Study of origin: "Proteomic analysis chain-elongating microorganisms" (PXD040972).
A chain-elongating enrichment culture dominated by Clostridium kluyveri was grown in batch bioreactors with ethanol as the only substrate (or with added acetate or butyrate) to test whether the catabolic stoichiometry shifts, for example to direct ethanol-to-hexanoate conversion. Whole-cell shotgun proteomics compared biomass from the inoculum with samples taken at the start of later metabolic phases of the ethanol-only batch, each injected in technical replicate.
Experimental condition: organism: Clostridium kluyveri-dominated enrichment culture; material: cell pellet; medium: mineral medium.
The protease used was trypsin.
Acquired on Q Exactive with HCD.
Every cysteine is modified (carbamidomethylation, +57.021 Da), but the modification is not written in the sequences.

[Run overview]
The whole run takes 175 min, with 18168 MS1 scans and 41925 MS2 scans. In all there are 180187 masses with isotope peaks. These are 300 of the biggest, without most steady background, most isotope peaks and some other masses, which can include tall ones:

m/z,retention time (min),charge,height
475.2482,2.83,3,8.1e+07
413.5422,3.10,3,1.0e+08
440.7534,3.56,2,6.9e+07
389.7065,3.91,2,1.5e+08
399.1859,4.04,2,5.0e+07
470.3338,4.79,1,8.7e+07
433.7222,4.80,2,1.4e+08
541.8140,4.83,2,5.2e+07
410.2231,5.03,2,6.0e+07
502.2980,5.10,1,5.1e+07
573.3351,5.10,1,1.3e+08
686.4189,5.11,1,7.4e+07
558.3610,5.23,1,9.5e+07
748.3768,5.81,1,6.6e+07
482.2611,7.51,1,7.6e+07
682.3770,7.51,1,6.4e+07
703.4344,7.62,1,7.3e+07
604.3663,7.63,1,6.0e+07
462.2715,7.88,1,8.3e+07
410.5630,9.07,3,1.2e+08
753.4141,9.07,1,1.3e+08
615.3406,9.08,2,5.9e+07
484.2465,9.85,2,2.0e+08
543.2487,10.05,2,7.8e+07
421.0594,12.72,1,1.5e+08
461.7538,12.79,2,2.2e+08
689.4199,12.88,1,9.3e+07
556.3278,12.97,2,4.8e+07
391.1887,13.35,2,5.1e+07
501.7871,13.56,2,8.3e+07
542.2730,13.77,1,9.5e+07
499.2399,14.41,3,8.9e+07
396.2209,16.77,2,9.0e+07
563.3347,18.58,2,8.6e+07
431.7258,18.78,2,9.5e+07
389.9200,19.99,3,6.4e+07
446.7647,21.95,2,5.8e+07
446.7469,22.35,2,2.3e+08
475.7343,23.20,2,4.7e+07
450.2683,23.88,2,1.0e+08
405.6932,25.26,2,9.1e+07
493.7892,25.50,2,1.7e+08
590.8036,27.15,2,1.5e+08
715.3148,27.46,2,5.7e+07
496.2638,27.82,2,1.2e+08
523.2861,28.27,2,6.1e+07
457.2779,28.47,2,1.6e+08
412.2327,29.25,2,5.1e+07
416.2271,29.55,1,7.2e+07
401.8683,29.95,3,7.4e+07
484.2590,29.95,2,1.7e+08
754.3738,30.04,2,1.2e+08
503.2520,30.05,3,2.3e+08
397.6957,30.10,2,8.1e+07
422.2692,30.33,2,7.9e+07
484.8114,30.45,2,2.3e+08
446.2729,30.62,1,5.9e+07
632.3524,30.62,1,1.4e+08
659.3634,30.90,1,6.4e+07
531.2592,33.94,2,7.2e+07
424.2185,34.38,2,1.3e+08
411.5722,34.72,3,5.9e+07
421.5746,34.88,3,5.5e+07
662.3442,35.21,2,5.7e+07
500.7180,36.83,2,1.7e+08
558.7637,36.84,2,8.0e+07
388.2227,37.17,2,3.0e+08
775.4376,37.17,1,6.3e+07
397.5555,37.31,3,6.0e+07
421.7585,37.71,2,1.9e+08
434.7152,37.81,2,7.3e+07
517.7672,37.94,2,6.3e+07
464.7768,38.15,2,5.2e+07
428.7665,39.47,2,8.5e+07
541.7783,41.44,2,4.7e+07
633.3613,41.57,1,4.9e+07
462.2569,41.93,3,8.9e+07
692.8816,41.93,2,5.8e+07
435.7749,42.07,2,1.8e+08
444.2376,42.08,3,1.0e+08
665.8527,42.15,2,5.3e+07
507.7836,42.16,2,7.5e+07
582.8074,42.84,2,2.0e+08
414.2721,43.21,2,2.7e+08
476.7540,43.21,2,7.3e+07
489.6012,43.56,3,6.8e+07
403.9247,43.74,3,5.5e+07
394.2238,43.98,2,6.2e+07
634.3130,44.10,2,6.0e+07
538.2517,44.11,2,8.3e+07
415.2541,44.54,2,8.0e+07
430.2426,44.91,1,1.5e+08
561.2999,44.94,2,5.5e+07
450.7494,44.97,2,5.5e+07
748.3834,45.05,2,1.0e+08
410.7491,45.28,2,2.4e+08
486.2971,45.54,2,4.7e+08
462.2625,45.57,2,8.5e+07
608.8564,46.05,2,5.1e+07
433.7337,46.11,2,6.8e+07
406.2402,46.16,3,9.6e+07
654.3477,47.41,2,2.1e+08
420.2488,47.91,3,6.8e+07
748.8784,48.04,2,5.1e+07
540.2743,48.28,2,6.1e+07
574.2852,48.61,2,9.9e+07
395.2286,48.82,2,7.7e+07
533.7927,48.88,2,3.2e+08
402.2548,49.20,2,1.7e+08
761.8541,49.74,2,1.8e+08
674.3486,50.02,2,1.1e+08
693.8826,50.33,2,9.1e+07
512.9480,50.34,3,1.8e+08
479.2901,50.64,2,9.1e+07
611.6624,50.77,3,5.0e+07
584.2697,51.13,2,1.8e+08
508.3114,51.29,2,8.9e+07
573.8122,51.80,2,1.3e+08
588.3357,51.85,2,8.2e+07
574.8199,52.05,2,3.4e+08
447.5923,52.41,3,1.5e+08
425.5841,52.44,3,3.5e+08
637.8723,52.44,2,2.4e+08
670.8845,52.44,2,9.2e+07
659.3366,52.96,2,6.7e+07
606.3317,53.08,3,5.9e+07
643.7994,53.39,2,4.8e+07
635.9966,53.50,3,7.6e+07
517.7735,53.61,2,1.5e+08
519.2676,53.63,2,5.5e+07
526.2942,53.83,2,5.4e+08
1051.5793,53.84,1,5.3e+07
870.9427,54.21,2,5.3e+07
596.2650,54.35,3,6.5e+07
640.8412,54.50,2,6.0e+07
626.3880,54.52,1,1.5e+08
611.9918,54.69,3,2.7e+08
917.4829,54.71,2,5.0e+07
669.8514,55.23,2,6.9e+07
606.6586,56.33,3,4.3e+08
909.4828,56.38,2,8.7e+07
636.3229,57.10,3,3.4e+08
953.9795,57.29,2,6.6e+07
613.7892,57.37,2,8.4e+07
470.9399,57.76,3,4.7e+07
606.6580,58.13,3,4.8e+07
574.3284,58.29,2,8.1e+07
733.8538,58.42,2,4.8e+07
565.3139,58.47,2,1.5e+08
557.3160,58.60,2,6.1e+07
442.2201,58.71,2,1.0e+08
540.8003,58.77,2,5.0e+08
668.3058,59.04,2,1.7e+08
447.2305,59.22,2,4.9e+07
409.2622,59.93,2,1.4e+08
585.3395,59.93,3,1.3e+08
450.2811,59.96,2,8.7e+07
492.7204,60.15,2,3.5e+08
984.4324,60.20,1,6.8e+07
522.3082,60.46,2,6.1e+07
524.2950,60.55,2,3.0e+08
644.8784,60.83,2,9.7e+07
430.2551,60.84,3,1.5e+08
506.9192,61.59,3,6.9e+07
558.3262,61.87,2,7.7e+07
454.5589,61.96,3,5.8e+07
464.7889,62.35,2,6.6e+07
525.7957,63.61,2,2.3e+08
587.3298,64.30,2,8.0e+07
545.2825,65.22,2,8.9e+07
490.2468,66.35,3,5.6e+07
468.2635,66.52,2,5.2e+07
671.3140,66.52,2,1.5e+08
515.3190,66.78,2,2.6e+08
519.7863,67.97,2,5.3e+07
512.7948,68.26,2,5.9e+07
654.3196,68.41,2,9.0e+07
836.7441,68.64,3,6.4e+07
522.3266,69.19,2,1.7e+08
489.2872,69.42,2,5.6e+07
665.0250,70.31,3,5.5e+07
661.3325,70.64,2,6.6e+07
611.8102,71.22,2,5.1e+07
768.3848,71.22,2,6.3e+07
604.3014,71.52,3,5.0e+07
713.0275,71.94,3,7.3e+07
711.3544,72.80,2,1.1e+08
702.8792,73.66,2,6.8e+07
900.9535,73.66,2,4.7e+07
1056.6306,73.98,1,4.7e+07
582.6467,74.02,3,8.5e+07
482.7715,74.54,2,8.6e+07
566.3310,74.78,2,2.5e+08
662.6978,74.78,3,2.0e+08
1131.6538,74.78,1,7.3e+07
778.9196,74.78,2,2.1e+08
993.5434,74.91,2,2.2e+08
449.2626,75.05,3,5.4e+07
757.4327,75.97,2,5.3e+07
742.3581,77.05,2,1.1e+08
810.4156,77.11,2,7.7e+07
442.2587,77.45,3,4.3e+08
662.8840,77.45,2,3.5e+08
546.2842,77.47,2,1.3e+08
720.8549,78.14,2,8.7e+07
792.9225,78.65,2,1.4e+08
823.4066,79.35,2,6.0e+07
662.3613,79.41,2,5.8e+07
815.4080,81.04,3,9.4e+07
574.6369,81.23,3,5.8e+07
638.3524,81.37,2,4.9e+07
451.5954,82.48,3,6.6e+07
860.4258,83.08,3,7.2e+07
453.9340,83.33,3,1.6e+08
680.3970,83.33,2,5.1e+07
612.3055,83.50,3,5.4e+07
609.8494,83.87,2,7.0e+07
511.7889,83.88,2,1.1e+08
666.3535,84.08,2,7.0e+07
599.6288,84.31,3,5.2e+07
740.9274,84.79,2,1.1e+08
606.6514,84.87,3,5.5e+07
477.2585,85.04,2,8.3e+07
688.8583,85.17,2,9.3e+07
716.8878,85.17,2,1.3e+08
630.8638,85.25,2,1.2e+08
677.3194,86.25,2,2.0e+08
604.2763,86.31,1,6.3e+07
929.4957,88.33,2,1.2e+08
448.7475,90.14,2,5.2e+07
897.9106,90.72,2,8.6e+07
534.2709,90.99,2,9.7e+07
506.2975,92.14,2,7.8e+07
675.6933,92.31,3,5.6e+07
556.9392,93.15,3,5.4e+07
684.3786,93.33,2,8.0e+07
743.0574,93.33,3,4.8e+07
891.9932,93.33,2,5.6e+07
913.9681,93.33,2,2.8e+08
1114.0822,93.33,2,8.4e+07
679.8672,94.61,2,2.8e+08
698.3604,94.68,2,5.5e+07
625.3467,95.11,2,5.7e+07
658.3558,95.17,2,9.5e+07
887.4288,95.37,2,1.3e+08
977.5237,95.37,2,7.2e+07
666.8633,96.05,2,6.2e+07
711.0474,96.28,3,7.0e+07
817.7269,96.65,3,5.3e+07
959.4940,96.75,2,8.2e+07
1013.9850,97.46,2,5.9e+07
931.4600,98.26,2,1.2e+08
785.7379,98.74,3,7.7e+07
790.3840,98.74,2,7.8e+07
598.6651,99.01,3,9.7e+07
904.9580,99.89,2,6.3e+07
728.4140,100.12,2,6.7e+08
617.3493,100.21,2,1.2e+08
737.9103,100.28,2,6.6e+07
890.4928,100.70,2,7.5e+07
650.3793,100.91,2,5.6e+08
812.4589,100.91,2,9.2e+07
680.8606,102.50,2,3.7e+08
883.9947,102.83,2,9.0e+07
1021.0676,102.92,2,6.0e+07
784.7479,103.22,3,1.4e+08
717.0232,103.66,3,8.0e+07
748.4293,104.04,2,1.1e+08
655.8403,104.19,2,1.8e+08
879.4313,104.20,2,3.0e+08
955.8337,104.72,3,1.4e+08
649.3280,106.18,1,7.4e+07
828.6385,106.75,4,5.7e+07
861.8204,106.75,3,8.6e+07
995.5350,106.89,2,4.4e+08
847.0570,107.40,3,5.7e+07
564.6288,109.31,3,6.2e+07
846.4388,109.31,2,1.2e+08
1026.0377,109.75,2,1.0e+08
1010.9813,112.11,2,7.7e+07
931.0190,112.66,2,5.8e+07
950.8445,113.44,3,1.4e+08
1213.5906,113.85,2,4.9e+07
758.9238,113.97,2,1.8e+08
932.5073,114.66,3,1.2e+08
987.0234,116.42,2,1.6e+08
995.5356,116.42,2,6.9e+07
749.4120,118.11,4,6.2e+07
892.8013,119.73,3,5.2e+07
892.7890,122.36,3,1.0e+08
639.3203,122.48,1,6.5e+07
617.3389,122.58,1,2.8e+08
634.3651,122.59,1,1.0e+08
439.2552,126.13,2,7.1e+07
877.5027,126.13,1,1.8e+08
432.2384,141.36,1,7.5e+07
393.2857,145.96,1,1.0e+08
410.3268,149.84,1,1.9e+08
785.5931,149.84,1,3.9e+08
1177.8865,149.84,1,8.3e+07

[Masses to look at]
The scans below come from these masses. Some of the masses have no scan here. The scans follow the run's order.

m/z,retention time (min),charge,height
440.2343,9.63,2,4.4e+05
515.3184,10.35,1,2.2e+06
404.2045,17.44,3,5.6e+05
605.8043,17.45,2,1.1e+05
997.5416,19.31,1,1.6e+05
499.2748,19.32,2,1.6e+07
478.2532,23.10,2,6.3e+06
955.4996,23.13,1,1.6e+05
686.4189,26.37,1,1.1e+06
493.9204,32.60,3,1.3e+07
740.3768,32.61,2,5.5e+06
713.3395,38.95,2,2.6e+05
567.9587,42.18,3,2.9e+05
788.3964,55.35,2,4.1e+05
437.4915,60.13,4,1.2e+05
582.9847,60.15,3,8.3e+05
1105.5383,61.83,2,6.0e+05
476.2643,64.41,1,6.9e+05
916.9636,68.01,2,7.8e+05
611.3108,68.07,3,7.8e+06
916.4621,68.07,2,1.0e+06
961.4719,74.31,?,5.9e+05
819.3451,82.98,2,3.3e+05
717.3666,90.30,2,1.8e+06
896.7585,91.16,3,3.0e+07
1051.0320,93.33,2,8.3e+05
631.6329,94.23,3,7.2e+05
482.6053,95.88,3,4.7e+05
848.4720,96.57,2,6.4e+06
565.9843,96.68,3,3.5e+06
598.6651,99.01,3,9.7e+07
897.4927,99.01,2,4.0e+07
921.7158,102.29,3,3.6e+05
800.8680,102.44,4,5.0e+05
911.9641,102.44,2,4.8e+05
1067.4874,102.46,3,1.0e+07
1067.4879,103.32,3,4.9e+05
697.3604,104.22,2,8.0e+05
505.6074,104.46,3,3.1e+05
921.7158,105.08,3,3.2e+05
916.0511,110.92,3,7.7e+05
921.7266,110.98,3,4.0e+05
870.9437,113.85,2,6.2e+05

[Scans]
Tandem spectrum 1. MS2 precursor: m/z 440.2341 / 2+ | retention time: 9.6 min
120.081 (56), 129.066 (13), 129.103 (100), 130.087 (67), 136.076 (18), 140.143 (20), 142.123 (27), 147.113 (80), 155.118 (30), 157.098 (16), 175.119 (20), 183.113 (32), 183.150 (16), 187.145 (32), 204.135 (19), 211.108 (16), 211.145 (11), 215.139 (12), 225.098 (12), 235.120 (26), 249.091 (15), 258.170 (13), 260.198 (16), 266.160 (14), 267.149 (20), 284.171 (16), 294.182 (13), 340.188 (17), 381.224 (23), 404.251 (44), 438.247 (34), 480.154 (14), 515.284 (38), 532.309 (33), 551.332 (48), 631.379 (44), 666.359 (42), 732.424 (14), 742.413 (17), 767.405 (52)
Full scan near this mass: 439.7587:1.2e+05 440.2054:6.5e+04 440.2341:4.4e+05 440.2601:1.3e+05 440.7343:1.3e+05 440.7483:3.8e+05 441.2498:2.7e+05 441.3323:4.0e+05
Best hit: M(ox)TVQGSLK (0.99)
Fragment ions: y1-H2O = 129.103 | y1-NH3 = 130.087 | y1 = 147.113 | b2 = 249.091 | y2 = 260.198 | y4 = 404.251 | y5-NH3 = 515.284 | y5 = 532.309 | y6 = 631.379 | y7 = 732.424
Further peaks fit a co-eluting peptide: ITDIGPHK (2+), giving b2 = 215.139 | y2 = 284.171 | y3 = 381.224 | y4 = 438.247 | y5 = 551.332 | y6 = 666.359 | y7 = 767.405

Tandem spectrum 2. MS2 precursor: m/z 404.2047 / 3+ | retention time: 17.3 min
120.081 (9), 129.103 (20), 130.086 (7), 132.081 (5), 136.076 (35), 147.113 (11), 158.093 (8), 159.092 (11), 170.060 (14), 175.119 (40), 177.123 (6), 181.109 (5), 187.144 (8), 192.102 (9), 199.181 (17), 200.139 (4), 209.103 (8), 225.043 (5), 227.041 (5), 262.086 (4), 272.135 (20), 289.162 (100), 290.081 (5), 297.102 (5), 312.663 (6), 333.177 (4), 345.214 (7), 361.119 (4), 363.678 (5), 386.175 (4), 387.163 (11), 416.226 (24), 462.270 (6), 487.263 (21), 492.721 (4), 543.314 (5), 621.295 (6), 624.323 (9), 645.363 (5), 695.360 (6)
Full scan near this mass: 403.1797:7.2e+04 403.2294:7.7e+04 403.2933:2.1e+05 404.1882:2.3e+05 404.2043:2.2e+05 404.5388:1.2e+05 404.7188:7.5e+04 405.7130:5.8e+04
Best hit: IICEAHAPSGR (0.99)
Fragment ions: y1-NH3 = 158.093 | y1 = 175.119 | a2 = 199.181 | y6²⁺ = 312.663 | internal CEA = 361.119 | y4 = 416.226 | y5 = 487.263 | y9²⁺ = 492.721 | y6 = 624.323 | y7 = 695.360

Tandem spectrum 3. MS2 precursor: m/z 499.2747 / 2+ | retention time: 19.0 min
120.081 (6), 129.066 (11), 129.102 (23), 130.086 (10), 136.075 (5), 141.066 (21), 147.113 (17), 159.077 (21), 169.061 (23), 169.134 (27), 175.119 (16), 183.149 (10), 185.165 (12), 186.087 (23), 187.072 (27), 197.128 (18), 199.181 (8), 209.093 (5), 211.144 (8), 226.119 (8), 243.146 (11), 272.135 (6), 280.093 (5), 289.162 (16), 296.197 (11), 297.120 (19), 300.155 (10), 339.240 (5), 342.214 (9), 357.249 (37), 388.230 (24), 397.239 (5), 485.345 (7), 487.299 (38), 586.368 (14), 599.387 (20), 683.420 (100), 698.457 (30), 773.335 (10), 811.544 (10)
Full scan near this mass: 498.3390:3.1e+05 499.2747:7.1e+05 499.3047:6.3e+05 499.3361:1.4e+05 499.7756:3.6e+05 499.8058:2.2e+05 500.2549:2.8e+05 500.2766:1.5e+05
Best hit: EGQPVVVGGR (0.99)
Fragment ions: a2 = 159.077 | b2-H2O = 169.061 | internal PV-CO = 169.134 | y1 = 175.119 | internal GQ = 186.087 | b2 = 187.072 | internal PV = 197.128 | internal QP = 226.119 | y3-NH3 = 272.135 | y3 = 289.162 | internal PVV = 296.197 | b3-H2O = 297.120 | y7²⁺ = 342.214 | y4 = 388.230 | y5 = 487.299 | y6 = 586.368 | y7 = 683.420

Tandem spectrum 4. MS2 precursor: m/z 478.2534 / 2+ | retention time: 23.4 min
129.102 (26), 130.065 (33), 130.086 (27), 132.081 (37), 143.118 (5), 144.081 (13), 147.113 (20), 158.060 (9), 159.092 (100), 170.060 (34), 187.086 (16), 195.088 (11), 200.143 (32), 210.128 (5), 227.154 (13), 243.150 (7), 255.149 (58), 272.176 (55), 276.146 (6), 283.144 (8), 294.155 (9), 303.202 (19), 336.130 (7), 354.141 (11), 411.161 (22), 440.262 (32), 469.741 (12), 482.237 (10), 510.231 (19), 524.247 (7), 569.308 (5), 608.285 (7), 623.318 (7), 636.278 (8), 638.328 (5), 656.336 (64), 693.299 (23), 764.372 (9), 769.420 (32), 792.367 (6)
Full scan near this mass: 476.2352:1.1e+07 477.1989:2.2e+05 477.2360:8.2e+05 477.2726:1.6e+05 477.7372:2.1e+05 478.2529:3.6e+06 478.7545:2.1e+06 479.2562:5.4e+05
Best hit: WLSEHGVK (0.99)
Fragment ions: y1-H2O = 129.102 | y1-NH3 = 130.086 | y1 = 147.113 | Imm-W = 159.092 | internal HG = 195.088 | a2 = 272.176 | internal HGV = 294.155 | y3 = 303.202 | internal SEH-H2O = 336.130 | internal SEH = 354.141 | internal SEHG = 411.161 | y4 = 440.262 | prec-NH3²⁺ = 469.741 | y5 = 569.308 | y6-H2O = 638.328 | y6 = 656.336 | y7 = 769.420

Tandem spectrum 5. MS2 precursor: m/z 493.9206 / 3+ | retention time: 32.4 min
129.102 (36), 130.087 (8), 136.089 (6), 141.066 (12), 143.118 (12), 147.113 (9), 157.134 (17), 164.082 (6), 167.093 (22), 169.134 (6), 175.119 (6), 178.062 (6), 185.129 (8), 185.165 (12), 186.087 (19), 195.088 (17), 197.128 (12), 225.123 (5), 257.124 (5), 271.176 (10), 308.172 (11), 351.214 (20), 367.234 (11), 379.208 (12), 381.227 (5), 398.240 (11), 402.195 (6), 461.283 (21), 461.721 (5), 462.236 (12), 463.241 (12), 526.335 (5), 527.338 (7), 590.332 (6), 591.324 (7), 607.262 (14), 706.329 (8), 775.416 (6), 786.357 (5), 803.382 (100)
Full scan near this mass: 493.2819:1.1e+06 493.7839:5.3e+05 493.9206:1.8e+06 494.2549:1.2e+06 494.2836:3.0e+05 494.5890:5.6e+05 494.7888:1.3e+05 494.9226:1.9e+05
Best hit: GGAIALGHPVGCSGAR (0.90)
Fragment ions: y1 = 175.119 | b3 = 186.087 | internal LGH = 308.172 | internal ALGH = 379.208 | y8²⁺ = 402.195 | y9-H2O²⁺ = 461.721 | y6 = 607.262 | y7 = 706.329 | y8-NH3 = 786.357 | y8 = 803.382

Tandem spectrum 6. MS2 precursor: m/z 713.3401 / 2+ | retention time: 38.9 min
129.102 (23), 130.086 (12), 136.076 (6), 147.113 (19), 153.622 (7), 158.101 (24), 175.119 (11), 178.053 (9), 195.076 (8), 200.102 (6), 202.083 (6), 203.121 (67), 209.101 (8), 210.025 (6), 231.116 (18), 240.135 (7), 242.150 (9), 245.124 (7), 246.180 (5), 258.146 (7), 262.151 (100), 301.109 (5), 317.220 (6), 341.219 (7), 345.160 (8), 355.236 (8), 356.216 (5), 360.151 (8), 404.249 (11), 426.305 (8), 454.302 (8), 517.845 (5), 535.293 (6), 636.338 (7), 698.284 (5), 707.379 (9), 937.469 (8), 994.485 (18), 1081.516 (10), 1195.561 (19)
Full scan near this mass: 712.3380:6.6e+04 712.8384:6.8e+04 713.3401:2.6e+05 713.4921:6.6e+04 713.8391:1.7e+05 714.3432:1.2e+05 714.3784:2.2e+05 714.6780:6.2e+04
Best hit: MVNSGTEATMSAVK (0.99)
Fragment ions: y1-H2O = 129.102 | y1-NH3 = 130.086 | y1 = 147.113 | internal NS = 202.083 | a2 = 203.121 | b2 = 231.116 | internal SAV-H2O = 240.135 | y2 = 246.180 | internal SAV = 258.146 | y3 = 317.220 | b3 = 345.160 | internal NSGT = 360.151 | y4 = 404.249 | y5 = 535.293 | y6 = 636.338 | y7 = 707.379 | y9 = 937.469 | y10 = 994.485 | y11 = 1081.516 | y12 = 1195.561

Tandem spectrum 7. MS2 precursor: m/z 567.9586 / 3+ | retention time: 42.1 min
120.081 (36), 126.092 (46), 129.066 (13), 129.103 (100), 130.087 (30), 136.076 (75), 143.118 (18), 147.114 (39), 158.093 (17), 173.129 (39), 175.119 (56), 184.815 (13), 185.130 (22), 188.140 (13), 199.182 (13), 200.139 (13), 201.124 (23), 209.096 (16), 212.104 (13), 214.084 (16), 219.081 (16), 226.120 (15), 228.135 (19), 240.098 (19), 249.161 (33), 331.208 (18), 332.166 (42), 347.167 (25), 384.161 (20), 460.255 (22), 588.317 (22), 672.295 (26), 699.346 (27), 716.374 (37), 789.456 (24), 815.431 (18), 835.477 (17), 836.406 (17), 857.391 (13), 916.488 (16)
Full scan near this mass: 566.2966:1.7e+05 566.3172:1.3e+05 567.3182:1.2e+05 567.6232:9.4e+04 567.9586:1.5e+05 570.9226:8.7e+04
Best hit: KANDENITVQQLGDR as its M+1 isotope (0.99)
Fragment ions: y1-NH3 = 158.093 | y1 = 175.119 | b2 = 200.139 | y3 = 347.167 | y4 = 460.255 | y5 = 588.317 | b6 = 672.295 | y6-NH3 = 699.346 | y6 = 716.374 | y7 = 815.431 | y8 = 916.488

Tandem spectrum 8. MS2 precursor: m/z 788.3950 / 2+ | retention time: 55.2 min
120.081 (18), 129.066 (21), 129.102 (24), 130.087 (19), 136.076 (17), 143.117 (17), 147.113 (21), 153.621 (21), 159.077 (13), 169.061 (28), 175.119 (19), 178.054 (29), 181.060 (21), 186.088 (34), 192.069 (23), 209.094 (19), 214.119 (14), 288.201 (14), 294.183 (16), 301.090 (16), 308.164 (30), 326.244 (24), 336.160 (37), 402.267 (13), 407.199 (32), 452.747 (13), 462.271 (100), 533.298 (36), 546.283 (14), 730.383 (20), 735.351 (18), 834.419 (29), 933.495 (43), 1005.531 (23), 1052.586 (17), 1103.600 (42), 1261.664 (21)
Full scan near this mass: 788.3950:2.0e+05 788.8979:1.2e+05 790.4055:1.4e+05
Best hit: GQESAGIVVSDGSELK (0.99)
Fragment ions: y1-H2O = 129.102 | y1-NH3 = 130.087 | y1 = 147.113 | b2-NH3 = 169.061 | b2 = 186.088 | y5 = 533.298 | y7 = 735.351 | y8 = 834.419 | y9 = 933.495 | y11 = 1103.600 | y13 = 1261.664

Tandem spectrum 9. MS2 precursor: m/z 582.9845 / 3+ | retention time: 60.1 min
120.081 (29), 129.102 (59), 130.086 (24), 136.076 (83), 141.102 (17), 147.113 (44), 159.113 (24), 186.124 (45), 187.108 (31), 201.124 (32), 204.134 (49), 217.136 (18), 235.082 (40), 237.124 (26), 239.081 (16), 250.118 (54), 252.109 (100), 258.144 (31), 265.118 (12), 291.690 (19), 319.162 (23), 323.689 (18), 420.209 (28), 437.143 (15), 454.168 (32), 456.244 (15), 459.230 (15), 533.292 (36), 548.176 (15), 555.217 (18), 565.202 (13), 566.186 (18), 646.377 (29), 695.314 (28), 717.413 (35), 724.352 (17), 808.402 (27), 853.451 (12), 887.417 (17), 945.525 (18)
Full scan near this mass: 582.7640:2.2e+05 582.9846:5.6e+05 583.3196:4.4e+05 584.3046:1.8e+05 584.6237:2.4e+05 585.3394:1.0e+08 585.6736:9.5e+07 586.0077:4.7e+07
Best hit: RKEM(ox)LQDIAILTDGK (0.99)
Fragment ions: y1-H2O = 129.102 | y1-NH3 = 130.086 | y1 = 147.113 | y2-H2O = 186.124 | y2-NH3 = 187.108 | y2 = 204.134 | y5-H2O²⁺ = 258.144 | y3 = 319.162 | y6²⁺ = 323.689 | y4 = 420.209 | b7²⁺ = 459.230 | y5 = 533.292 | y6 = 646.377 | y7 = 717.413 | b7-CH4SO = 853.451 | y9 = 945.525

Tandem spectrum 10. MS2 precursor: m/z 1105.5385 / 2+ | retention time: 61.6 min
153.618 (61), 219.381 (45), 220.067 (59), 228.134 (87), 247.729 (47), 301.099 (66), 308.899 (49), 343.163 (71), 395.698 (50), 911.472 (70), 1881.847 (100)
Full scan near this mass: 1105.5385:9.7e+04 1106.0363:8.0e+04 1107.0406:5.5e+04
Best hit: NIDYIVVDHTEPDHSGSIAK (0.60)
Fragment ions: b2 = 228.134 | b3 = 343.163 | y9 = 911.472

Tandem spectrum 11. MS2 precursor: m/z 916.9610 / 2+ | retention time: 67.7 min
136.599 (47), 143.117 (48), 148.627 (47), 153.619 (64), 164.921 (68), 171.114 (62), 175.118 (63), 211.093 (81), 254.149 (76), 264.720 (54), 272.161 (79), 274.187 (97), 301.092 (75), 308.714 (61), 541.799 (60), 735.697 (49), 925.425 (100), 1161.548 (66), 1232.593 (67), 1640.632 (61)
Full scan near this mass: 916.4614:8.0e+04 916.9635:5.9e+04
Best hit: GITINTAHVEYETEVR as its M+1 isotope (0.90)
Fragment ions: a2 = 143.117 | b2 = 171.114 | y1 = 175.118 | b3-H2O = 254.149 | b3 = 272.161 | y2 = 274.187 | y7 = 925.425 | y9 = 1161.548 | y10 = 1232.593

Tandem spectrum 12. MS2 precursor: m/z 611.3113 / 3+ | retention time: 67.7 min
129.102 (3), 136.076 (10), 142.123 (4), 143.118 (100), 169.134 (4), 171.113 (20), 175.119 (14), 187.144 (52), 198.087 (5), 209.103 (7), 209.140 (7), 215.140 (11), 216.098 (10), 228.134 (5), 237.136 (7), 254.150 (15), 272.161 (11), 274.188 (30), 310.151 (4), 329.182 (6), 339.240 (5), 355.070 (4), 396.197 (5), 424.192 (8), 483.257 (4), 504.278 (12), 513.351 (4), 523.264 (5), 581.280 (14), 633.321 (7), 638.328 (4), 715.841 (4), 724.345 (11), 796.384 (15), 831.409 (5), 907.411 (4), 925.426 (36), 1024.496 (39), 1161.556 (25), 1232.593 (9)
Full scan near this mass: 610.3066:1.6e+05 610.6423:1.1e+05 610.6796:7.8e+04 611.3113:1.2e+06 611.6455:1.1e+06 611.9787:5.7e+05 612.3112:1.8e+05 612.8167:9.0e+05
Best hit: GITINTAHVEYETEVR (0.99)
Fragment ions: Imm-Y = 136.076 | a2 = 143.118 | b2 = 171.113 | y1 = 175.119 | internal IT-CO = 187.144 | internal NT-H2O = 198.087 | internal AH = 209.103 | internal HV-CO = 209.140 | internal IT = 215.140 | internal NT = 216.098 | internal IN = 228.134 | internal HV = 237.136 | b3-H2O = 254.150 | b3 = 272.161 | y2 = 274.188 | internal TAH = 310.151 | internal TIN = 329.182 | internal NTAH = 424.192 | y4 = 504.278 | y9²⁺ = 581.280 | y5 = 633.321 | y12²⁺ = 724.345 | y6 = 796.384 | y14²⁺ = 831.409 | y7-H2O = 907.411 | y7 = 925.426 | y8 = 1024.496 | y9 = 1161.556 | y10 = 1232.593

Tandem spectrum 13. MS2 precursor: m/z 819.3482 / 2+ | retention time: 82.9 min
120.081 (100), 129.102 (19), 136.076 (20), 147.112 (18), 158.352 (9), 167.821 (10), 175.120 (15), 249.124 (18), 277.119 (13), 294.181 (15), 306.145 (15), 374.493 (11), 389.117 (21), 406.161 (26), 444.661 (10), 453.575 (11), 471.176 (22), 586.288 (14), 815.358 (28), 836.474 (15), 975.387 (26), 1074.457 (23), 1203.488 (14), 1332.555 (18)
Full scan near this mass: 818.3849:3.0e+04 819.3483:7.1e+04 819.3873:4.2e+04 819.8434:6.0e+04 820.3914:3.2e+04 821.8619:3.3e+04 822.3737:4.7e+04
Best hit: SAFEEVCGGDYEFK (0.90)
Fragment ions: Imm-F = 120.081 | y1-H2O = 129.102 | Imm-Y = 136.076 | y1 = 147.112 | internal FE-CO = 249.124 | internal FE = 277.119 | y2 = 294.181 | b3 = 306.145 | internal FEE = 406.161 | y4 = 586.288 | y7 = 815.358 | y8 = 975.387 | y9 = 1074.457 | y10 = 1203.488 | y11 = 1332.555

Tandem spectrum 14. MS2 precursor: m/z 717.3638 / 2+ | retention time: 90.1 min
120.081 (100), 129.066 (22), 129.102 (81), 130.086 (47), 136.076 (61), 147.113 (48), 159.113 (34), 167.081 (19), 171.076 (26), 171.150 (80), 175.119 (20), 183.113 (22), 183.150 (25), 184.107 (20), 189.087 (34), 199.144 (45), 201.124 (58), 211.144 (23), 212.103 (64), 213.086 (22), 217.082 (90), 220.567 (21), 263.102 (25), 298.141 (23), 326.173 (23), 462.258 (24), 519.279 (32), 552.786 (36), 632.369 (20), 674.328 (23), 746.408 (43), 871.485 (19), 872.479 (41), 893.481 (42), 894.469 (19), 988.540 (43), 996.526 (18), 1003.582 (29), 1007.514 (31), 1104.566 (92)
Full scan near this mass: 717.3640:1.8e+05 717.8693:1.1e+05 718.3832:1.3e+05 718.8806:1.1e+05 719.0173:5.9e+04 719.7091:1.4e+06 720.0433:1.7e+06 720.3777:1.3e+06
Best hit: TDLPNFNIGDTVK (0.99)
Fragment ions: Imm-F = 120.081 | y1-H2O = 129.102 | y1-NH3 = 130.086 | y1 = 147.113 | internal TV-H2O = 183.113 | internal LP-CO = 183.150 | internal PN-CO = 184.107 | a2 = 189.087 | internal TV = 201.124 | internal LP = 211.144 | internal PN = 212.103 | b2 = 217.082 | internal DLP = 326.173 | y4 = 462.258 | y5 = 519.279 | y10²⁺ = 552.786 | y6 = 632.369 | y7 = 746.408 | y8 = 893.481 | y9 = 1007.514 | y10 = 1104.566

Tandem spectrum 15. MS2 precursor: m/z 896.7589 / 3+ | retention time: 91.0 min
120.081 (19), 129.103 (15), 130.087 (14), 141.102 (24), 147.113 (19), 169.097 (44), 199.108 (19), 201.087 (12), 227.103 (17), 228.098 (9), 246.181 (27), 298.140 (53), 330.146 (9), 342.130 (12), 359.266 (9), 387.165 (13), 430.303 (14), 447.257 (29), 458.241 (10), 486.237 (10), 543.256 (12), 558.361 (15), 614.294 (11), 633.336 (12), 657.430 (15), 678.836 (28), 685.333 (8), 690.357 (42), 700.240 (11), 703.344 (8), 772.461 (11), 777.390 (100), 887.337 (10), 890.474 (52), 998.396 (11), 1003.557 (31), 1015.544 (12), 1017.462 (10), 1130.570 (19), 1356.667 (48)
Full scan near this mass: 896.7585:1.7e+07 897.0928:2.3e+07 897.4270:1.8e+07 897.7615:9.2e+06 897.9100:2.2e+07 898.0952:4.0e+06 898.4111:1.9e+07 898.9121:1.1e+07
Best hit: EAFGVGAASSSAPAEPEDNEDVQAIVK (0.90)
Fragment ions: Imm-F = 120.081 | y1-H2O = 129.103 | y1-NH3 = 130.087 | internal AP-CO = 141.102 | y1 = 147.113 | internal AP = 169.097 | internal EP-CO = 199.108 | b2 = 201.087 | internal EP = 227.103 | y2 = 246.181 | internal PAE = 298.140 | b3-H2O = 330.146 | internal PED = 342.130 | y3 = 359.266 | b4-H2O = 387.165 | y4 = 430.303 | b5-H2O = 486.237 | b6-H2O = 543.256 | y5 = 558.361 | b7-H2O = 614.294 | y6 = 657.430 | y12²⁺ = 678.836 | b8-H2O = 685.333 | internal PEDNED = 700.240 | b8 = 703.344 | y7 = 772.461 | y9 = 1015.544 | b12-H2O = 1017.462 | y10 = 1130.570 | y12 = 1356.667

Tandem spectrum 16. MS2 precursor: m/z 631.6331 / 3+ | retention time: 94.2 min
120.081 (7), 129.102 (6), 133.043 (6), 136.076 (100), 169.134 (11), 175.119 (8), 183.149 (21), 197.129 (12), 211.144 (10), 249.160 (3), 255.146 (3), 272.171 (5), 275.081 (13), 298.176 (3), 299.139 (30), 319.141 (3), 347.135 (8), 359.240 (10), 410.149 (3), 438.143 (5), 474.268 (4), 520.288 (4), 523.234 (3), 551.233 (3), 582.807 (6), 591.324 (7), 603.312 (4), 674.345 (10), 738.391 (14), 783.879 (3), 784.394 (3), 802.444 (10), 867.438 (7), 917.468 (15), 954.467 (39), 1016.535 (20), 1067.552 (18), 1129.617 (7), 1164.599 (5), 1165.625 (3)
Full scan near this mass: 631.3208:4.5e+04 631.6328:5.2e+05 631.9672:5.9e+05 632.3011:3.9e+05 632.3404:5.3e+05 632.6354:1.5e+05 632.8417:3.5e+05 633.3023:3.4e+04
Best hit: YYGGCYIVDKAEDLAR (0.99)
Fragment ions: Imm-C(cam) = 133.043 | Imm-Y = 136.076 | y1 = 175.119 | internal GGC = 275.081 | a2 = 299.139 | y3 = 359.240 | internal YGGC = 438.143 | y4 = 474.268 | y5 = 603.312 | y6 = 674.345 | y14²⁺ = 783.879 | y7 = 802.444 | y8 = 917.468 | y9 = 1016.535 | y10 = 1129.617

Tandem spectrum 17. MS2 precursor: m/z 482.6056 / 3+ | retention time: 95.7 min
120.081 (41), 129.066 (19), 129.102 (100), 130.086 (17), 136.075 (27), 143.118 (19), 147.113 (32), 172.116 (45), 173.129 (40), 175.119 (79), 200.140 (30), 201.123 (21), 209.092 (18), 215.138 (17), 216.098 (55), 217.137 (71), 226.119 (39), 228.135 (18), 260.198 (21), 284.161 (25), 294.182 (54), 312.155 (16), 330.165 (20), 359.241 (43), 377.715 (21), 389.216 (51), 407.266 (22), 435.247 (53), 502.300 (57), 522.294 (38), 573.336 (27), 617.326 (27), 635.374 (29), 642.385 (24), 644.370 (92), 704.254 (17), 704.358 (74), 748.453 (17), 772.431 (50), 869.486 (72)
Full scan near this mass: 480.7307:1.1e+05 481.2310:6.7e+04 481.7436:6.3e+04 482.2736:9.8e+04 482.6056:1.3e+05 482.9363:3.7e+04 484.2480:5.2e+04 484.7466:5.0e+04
Best hit: AKLESLVSDLVDR as its M+1 isotope (0.99)
Fragment ions: y1 = 175.119 | b2 = 200.140 | internal LES-H2O = 312.155 | internal LES = 330.165 | y3 = 389.216 | y4 = 502.300 | y5 = 617.326 | b6 = 642.385 | y6 = 704.358

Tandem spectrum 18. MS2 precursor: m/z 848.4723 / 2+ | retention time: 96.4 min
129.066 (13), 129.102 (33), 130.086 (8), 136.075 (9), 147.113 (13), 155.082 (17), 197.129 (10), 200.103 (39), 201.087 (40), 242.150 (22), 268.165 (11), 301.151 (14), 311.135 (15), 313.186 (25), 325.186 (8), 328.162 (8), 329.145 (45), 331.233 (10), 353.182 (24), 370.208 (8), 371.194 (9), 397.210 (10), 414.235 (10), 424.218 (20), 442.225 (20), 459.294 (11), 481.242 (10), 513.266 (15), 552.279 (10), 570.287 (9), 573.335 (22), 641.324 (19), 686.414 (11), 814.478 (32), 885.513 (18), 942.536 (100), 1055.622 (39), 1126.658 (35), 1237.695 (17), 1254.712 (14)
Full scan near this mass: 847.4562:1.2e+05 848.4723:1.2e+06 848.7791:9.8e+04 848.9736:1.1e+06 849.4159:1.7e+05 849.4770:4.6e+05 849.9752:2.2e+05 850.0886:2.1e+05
Best hit: GAAEIQAIGAGALNQAIK (0.99)
Fragment ions: b2 = 129.066 | y1-H2O = 129.102 | y1-NH3 = 130.086 | y1 = 147.113 | b3 = 200.103 | internal AE = 201.087 | internal IQ = 242.150 | a4 = 301.151 | b4-H2O = 311.135 | internal IQA = 313.186 | b4 = 329.145 | y3 = 331.233 | internal EIQ-H2O = 353.182 | internal QAIG = 370.208 | internal EIQ = 371.194 | a5 = 414.235 | b5-H2O = 424.218 | b5 = 442.225 | y4 = 459.294 | b6-H2O = 552.279 | b6 = 570.287 | y5 = 573.335 | b7 = 641.324 | y6 = 686.414 | y8 = 814.478 | y9 = 885.513 | y10 = 942.536 | y11 = 1055.622 | y12 = 1126.658 | y13-NH3 = 1237.695 | y13 = 1254.712

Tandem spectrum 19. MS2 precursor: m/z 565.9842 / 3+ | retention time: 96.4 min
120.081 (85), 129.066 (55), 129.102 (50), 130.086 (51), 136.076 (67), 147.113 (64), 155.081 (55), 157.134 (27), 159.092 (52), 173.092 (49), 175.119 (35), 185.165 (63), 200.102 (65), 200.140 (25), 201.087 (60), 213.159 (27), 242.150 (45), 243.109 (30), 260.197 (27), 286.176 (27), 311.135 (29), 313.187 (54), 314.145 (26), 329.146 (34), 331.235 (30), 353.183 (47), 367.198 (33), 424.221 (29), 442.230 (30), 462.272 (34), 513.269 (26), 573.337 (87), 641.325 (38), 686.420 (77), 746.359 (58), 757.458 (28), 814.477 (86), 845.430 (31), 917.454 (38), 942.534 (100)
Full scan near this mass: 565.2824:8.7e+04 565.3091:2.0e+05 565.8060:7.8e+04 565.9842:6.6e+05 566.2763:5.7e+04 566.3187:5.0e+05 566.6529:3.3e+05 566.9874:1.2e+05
Same neutral mass as scan 18, in a different charge state and at about the same time. Recurring here: scan 18's b5, b7, y1, y3, y5, y6, y8 and y10.
Best hit: GAAEIQAIGAGALNQAIK (0.99)
Fragment ions: b2 = 129.066 | y1-H2O = 129.102 | y1-NH3 = 130.086 | y1 = 147.113 | internal AE-CO = 173.092 | b3 = 200.102 | internal AE = 201.087 | internal IQ = 242.150 | internal NQ = 243.109 | y2 = 260.197 | b4-H2O = 311.135 | internal IQA = 313.187 | internal NQA = 314.145 | b4 = 329.146 | y3 = 331.235 | b5-H2O = 424.221 | b5 = 442.230 | y5 = 573.337 | b7 = 641.325 | y6 = 686.420 | y7 = 757.458 | y8 = 814.477 | y10 = 942.534

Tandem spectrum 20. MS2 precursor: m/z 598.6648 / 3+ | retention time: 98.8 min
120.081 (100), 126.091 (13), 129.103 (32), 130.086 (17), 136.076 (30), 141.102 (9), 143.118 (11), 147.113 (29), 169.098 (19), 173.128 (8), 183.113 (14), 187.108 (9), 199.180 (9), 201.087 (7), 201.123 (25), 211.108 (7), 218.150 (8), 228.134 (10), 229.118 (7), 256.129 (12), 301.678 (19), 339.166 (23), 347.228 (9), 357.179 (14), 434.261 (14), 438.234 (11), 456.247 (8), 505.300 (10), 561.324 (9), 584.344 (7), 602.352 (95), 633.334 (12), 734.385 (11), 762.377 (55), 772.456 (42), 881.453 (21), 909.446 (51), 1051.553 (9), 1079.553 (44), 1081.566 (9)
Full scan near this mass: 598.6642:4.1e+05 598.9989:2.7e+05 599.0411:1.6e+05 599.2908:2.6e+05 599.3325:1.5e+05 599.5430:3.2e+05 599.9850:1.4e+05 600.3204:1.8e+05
Best hit: YREIAEFLGLPASTVK (0.99)
Fragment ions: Imm-F = 120.081 | y1-H2O = 129.103 | y1-NH3 = 130.086 | Imm-Y = 136.076 | internal PA-CO = 141.102 | y1 = 147.113 | internal PA = 169.098 | internal TV-CO = 173.128 | internal TV-H2O = 183.113 | internal AE = 201.087 | internal TV = 201.123 | internal PAS = 256.129 | y6²⁺ = 301.678 | y3 = 347.228 | internal PAST = 357.179 | y4 = 434.261 | internal PASTV = 456.247 | y5 = 505.300 | y6-H2O = 584.344 | y6 = 602.352 | b5 = 633.334 | a6 = 734.385 | b6 = 762.377 | y8 = 772.456 | a7 = 881.453 | b7 = 909.446 | a9 = 1051.553 | b9 = 1079.553

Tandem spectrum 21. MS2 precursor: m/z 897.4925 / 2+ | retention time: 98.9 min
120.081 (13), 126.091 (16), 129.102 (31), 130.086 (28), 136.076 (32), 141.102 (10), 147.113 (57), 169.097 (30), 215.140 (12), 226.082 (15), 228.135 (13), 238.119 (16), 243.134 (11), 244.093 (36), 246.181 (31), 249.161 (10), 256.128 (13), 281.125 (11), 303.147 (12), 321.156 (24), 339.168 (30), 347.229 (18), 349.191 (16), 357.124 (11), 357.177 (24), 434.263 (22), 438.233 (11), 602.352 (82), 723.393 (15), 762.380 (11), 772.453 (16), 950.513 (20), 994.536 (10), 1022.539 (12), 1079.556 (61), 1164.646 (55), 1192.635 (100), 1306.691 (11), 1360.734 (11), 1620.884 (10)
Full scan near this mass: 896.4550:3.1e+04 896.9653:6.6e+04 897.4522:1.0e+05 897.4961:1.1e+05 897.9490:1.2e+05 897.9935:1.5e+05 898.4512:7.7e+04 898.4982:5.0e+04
The same neutral mass as scan 20, at another charge and at about the same time. The peaks in common include that scan's b6, b9, y1, y3, y4, y6 and y8.
Best hit: YREIAEFLGLPASTVK (0.99)
Fragment ions: Imm-F = 120.081 | y1-H2O = 129.102 | y1-NH3 = 130.086 | Imm-Y = 136.076 | internal PA-CO = 141.102 | y1 = 147.113 | internal PA = 169.097 | internal EI-CO = 215.140 | internal PAS-H2O = 238.119 | internal EI = 243.134 | y2 = 246.181 | internal PAS = 256.128 | b2-NH3 = 303.147 | y3 = 347.229 | internal PAST = 357.177 | y4 = 434.263 | y6 = 602.352 | b6 = 762.380 | y8 = 772.453 | a8 = 994.536 | b8 = 1022.539 | b9 = 1079.556 | a10 = 1164.646 | b10 = 1192.635 | b12 = 1360.734

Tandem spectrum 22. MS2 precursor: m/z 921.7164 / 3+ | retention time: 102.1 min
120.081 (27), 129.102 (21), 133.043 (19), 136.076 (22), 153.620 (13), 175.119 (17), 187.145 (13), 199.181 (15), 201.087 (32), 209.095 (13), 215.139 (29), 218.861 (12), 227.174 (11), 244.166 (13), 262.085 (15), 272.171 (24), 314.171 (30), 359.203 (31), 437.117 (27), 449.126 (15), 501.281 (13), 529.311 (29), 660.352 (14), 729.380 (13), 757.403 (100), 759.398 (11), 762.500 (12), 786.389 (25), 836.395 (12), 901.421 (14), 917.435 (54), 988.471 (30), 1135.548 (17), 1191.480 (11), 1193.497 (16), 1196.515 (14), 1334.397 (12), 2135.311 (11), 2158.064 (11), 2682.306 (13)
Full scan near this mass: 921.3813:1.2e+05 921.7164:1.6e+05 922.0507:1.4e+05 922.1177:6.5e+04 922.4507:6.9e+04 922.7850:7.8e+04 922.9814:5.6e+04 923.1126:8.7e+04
Best hit: EAIICCQCGVCEM(ox)FACPMGLSPR as its M+1 isotope (0.99)
Fragment ions: Imm-F = 120.081 | Imm-C(cam) = 133.043 | y1 = 175.119 | internal II-CO = 199.181 | b2 = 201.087 | internal II = 227.174 | y2 = 272.171 | b3 = 314.171 | y3 = 359.203 | internal CEM(ox) = 437.117 | internal CCQ = 449.126 | y5 = 529.311 | y6 = 660.352 | y7 = 757.403 | y8 = 917.435 | y9 = 988.471 | y10 = 1135.548

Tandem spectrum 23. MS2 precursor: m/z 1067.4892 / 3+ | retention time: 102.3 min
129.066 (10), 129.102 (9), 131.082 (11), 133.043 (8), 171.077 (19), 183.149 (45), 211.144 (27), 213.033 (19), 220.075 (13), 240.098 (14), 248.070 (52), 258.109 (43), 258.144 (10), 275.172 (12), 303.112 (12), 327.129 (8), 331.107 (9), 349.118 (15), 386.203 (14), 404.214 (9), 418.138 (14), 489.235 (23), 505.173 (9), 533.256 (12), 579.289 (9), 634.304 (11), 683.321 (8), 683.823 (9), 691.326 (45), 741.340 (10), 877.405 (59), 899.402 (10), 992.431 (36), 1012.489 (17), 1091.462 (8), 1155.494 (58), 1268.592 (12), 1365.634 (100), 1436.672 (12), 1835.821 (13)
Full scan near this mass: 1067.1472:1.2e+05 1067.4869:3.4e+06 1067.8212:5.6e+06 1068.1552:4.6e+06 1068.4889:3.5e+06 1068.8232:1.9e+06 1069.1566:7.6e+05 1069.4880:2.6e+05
Best hit: SCTSSSTILSAHTSLCAAPIYDWGTEEQK (0.90)
Fragment ions: y1-H2O = 129.102 | Imm-C(cam) = 133.043 | internal PI-CO = 183.149 | internal PI = 211.144 | a2 = 220.075 | internal EQ-H2O = 240.098 | b2 = 248.070 | internal EQ = 258.109 | y2-NH3 = 258.144 | y2 = 275.172 | internal CAA = 303.112 | b3-H2O = 331.107 | b3 = 349.118 | y3-H2O = 386.203 | y3 = 404.214 | b4-H2O = 418.138 | internal PIYD = 489.235 | b5-H2O = 505.173 | y4 = 533.256 | y5 = 634.304 | y11²⁺ = 683.321 | y11²⁺ iso1 = 683.823 | y6 = 691.326 | y7 = 877.405 | y8 = 992.431 | y9 = 1155.494 | y11 = 1365.634 | y12 = 1436.672 | b18 = 1835.821

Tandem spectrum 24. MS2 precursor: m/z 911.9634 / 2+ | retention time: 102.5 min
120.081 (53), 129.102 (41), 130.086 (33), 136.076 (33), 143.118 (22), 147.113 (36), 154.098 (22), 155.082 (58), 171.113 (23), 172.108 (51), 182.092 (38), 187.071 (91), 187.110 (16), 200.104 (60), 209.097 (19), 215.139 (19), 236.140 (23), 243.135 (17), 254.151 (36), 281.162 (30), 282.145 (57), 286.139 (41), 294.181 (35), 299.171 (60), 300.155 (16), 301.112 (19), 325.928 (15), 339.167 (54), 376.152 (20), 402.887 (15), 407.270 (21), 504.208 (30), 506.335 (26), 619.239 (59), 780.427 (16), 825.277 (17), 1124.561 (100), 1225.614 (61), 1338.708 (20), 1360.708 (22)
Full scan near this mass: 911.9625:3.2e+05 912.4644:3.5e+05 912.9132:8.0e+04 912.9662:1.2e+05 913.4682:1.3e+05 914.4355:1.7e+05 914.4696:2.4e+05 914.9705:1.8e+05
Best hit: QAVGEITPDYQDVLFK (0.99)
Fragment ions: Imm-F = 120.081 | y1-H2O = 129.102 | y1-NH3 = 130.086 | Imm-Y = 136.076 | internal AV-CO = 143.118 | y1 = 147.113 | internal AV = 171.113 | a2 = 172.108 | b2-H2O = 182.092 | internal GE = 187.071 | b2 = 200.104 | internal IT = 215.139 | internal EI = 243.135 | b3-H2O = 281.162 | b3-NH3 = 282.145 | internal VGE = 286.139 | y2 = 294.181 | b3 = 299.171 | internal GEI = 300.155 | b4-NH3 = 339.167 | internal PDY = 376.152 | y3 = 407.270 | internal PDYQ = 504.208 | y4 = 506.335 | internal PDYQD = 619.239 | y9 = 1124.561 | y10 = 1225.614 | y11 = 1338.708

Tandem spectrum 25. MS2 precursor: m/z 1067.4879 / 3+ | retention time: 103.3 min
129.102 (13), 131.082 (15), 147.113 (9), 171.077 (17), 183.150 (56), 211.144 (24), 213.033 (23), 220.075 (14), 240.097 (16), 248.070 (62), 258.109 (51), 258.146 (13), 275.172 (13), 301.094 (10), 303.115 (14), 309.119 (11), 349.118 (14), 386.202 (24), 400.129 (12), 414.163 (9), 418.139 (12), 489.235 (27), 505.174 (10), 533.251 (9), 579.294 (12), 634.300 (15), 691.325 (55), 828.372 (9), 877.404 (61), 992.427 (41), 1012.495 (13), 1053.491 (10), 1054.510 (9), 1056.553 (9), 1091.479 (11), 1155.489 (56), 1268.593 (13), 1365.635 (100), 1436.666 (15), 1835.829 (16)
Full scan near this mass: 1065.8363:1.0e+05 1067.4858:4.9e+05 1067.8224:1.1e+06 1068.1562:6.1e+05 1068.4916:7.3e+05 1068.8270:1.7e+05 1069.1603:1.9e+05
The same precursor as scan 23. Shared peaks include scan 23's y4, y5, y6, y7, y8, y9, y11 and y12.
Best hit: SCTSSSTILSAHTSLCAAPIYDWGTEEQK (0.99)
Fragment ions: y1-H2O = 129.102 | y1 = 147.113 | internal PI-CO = 183.150 | internal PI = 211.144 | a2 = 220.075 | internal EQ-H2O = 240.097 | b2 = 248.070 | internal EQ = 258.109 | y2-NH3 = 258.146 | y2 = 275.172 | internal CAA = 303.115 | b3 = 349.118 | y3-H2O = 386.202 | b4-H2O = 418.139 | internal PIYD = 489.235 | b5-H2O = 505.174 | y4 = 533.251 | y5 = 634.300 | y6 = 691.325 | y7 = 877.404 | y8 = 992.427 | y18²⁺ = 1053.491 | y9 = 1155.489 | y10 = 1268.593 | y11 = 1365.635 | y12 = 1436.666 | b18 = 1835.829

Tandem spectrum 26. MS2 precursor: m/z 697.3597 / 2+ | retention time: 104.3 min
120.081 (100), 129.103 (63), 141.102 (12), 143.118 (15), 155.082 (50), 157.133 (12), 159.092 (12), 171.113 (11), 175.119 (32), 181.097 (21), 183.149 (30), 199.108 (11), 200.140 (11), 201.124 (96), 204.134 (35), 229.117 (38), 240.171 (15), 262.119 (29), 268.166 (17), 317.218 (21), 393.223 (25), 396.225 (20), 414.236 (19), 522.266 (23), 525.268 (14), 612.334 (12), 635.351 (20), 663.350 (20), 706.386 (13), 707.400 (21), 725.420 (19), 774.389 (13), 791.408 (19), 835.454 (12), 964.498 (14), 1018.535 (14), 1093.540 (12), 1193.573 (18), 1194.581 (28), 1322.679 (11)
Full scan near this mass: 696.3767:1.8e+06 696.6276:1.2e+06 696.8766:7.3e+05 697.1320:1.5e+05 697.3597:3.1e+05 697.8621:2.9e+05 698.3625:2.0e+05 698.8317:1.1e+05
Best hit: DLFNIQCSVLGK (0.99)
Fragment ions: Imm-F = 120.081 | y1-H2O = 129.103 | a2 = 201.124 | y2 = 204.134 | b2 = 229.117 | y3 = 317.218 | y6 = 663.350 | y7-NH3 = 774.389 | y7 = 791.408 | y9 = 1018.535

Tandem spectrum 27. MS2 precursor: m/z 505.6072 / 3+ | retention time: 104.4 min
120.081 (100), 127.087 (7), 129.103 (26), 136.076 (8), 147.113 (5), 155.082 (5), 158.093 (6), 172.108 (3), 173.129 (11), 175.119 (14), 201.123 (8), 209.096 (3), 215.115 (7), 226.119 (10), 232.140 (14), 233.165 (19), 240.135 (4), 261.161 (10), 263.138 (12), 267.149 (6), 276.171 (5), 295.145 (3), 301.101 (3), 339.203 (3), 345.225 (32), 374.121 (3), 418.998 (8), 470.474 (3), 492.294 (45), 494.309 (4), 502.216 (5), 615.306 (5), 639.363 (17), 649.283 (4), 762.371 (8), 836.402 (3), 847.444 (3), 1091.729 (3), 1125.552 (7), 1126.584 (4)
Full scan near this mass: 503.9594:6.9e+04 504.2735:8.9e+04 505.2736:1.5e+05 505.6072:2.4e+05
Best hit: IFKEEDLFFLGR as its M+1 isotope (0.99)
Fragment ions: Imm-F = 120.081 | y1-NH3 = 158.093 | y1 = 175.119 | y2-NH3 = 215.115 | y2 = 232.140 | a2 = 233.165 | b2 = 261.161 | internal FF-CO = 267.149 | internal FK = 276.171 | internal FF = 295.145 | y3 = 345.225 | internal EED = 374.121 | y4 = 492.294 | internal KEED = 502.216 | y5 = 639.363 | b6 = 762.371 | y9 = 1125.552

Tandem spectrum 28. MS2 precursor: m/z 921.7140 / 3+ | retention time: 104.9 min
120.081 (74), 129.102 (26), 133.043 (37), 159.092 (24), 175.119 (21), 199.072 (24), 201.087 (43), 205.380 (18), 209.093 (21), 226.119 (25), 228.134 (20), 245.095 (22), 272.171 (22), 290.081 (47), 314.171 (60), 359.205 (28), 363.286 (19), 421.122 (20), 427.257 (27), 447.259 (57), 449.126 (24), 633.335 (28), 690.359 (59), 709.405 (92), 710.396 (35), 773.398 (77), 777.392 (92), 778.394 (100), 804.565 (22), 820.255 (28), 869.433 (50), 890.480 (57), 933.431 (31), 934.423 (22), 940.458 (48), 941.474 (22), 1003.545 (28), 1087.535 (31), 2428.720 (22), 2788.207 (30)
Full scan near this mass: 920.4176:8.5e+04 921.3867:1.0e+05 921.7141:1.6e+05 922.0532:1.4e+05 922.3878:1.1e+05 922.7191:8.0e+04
Best hit: EAIICCQCGVCEMFACPM(ox)GLSPR as its M+1 isotope (0.80); else EAIICCQ(deam)CGVCEMFACPM(ox)GLSPR (0.10)
Fragment ions (best match): Imm-F = 120.081 | Imm-C(cam) = 133.043 | y1 = 175.119 | b2 = 201.087 | y4-NH3²⁺ = 228.134 | y2 = 272.171 | b3 = 314.171 | y3 = 359.205 | internal CEM = 421.122 | b4 = 427.257 | internal CCQ = 449.126 | y7-CH4SO = 709.405 | y7 = 773.398 | y8-CH4SO = 869.433 | y8 = 933.431 | y10-CH4SO = 1087.535

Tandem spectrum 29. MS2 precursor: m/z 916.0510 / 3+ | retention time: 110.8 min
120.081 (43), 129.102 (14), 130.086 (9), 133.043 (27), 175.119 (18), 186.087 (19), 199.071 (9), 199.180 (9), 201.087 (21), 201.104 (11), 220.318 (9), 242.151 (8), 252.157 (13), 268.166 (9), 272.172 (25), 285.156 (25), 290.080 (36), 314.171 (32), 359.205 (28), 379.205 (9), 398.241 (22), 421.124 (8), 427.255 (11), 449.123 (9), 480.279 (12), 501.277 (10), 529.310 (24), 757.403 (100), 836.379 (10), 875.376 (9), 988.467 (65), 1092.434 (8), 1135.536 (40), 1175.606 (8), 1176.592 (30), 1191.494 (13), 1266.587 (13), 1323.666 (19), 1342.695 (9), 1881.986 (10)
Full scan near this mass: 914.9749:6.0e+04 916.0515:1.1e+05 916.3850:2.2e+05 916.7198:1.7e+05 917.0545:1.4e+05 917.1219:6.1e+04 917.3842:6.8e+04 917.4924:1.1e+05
Best hit: EAIICCQCGVCEMFACPMGLSPR (0.99)
Fragment ions: Imm-F = 120.081 | Imm-C(cam) = 133.043 | y1 = 175.119 | b2 = 201.087 | y2 = 272.172 | internal CE = 290.080 | b3 = 314.171 | y3 = 359.205 | y7²⁺ = 379.205 | internal CEM = 421.124 | b4 = 427.255 | y5 = 529.310 | y7 = 757.403 | b7 = 875.376 | y9 = 988.467 | b9 = 1092.434 | y10 = 1135.536 | b10 = 1191.494 | y11 = 1266.587

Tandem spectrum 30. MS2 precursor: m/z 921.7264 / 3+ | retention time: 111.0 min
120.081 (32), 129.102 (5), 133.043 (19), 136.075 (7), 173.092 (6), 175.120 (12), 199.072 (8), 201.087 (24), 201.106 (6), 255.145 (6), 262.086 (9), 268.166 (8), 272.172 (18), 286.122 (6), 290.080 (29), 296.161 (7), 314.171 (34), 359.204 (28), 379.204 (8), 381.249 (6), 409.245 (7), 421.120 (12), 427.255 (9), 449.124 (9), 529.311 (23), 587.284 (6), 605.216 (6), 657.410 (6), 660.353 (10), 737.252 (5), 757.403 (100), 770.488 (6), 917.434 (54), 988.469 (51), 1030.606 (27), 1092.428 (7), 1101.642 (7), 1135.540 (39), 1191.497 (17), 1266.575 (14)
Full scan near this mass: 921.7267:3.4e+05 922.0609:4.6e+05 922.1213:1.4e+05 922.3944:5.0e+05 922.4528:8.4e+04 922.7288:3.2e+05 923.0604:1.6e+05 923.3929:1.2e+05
Best hit: EAIICCQCGVCEM(ox)FACPMGLSPR as its M+1 isotope (0.90)
Fragment ions: Imm-F = 120.081 | Imm-C(cam) = 133.043 | a2 = 173.092 | y1 = 175.120 | b2 = 201.087 | y2-NH3 = 255.145 | internal CE-CO = 262.086 | y2 = 272.172 | internal PMG = 286.122 | internal CE = 290.080 | b3-H2O = 296.161 | b3 = 314.171 | y3 = 359.204 | y7²⁺ = 379.204 | b4-H2O = 409.245 | b4 = 427.255 | y5 = 529.311 | b5 = 587.284 | y6 = 660.353 | y7 = 757.403 | y8 = 917.434 | y9 = 988.469 | b9 = 1092.428 | y10 = 1135.540 | b10 = 1191.497

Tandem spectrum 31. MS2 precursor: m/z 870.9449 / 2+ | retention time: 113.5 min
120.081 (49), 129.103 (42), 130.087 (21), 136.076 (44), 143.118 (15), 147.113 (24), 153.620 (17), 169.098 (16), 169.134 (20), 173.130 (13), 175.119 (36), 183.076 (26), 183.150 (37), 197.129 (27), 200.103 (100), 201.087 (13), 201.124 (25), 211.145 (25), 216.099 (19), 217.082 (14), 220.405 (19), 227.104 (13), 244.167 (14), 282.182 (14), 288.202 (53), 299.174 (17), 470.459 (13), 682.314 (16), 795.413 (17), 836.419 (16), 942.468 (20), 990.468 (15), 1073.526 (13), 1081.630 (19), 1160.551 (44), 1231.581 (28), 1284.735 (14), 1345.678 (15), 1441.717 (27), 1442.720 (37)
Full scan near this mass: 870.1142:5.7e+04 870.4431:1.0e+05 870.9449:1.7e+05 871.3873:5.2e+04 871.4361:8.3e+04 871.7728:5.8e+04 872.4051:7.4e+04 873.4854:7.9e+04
Best hit: AQVPLSAMFGYATDLR as its M+1 isotope (0.95)
Fragment ions: Imm-F = 120.081 | Imm-Y = 136.076 | internal VP-CO = 169.134 | internal LS-CO = 173.130 | y1 = 175.119 | b2-NH3 = 183.076 | internal PL-CO = 183.150 | internal VP = 197.129 | b2 = 200.103 | internal LS = 201.124 | internal PL = 211.145 | internal TD = 217.082 | y2 = 288.202 | b3 = 299.174 | y7 = 795.413 | y8 = 942.468 | y9 = 1073.526 | y11 = 1231.581 | y13 = 1441.717 | y13 iso1 = 1442.720

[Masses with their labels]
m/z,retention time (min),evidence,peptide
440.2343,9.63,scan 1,M(ox)TVQGSLK
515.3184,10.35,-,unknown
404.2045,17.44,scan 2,IICEAHAPSGR
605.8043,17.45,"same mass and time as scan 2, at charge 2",IICEAHAPSGR
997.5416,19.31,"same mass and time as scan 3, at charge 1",EGQPVVVGGR
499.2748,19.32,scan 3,EGQPVVVGGR
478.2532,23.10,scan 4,WLSEHGVK
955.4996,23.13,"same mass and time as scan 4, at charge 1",WLSEHGVK
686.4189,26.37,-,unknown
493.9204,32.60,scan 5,GGAIALGHPVGCSGAR
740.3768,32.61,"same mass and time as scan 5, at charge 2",GGAIALGHPVGCSGAR
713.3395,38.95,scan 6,MVNSGTEATMSAVK
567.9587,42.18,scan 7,KANDENITVQQLGDR as its M+1 isotope
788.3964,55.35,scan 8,GQESAGIVVSDGSELK
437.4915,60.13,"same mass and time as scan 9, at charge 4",RKEM(ox)LQDIAILTDGK
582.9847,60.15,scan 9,RKEM(ox)LQDIAILTDGK
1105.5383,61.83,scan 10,NIDYIVVDHTEPDHSGSIAK (uncertain)
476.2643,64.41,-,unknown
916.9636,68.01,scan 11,GITINTAHVEYETEVR as its M+1 isotope
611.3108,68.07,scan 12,GITINTAHVEYETEVR
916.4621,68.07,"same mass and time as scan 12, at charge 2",GITINTAHVEYETEVR
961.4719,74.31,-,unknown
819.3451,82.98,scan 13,SAFEEVCGGDYEFK
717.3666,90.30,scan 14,TDLPNFNIGDTVK
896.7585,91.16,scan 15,EAFGVGAASSSAPAEPEDNEDVQAIVK
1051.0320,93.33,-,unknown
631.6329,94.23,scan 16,YYGGCYIVDKAEDLAR
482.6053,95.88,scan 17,AKLESLVSDLVDR as its M+1 isotope
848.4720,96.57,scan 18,GAAEIQAIGAGALNQAIK
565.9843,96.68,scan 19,GAAEIQAIGAGALNQAIK
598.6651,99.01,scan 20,YREIAEFLGLPASTVK
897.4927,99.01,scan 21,YREIAEFLGLPASTVK
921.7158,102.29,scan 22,EAIICCQCGVCEM(ox)FACPMGLSPR as its M+1 isotope
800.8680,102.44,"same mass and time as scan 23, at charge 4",SCTSSSTILSAHTSLCAAPIYDWGTEEQK
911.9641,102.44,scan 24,QAVGEITPDYQDVLFK
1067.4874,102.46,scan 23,SCTSSSTILSAHTSLCAAPIYDWGTEEQK
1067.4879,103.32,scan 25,SCTSSSTILSAHTSLCAAPIYDWGTEEQK
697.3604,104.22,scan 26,DLFNIQCSVLGK
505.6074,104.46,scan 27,IFKEEDLFFLGR as its M+1 isotope
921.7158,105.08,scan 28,EAIICCQCGVCEMFACPM(ox)GLSPR as its M+1 isotope (uncertain)
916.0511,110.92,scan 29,EAIICCQCGVCEMFACPMGLSPR
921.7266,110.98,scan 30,EAIICCQCGVCEM(ox)FACPMGLSPR as its M+1 isotope
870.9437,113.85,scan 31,AQVPLSAMFGYATDLR as its M+1 isotope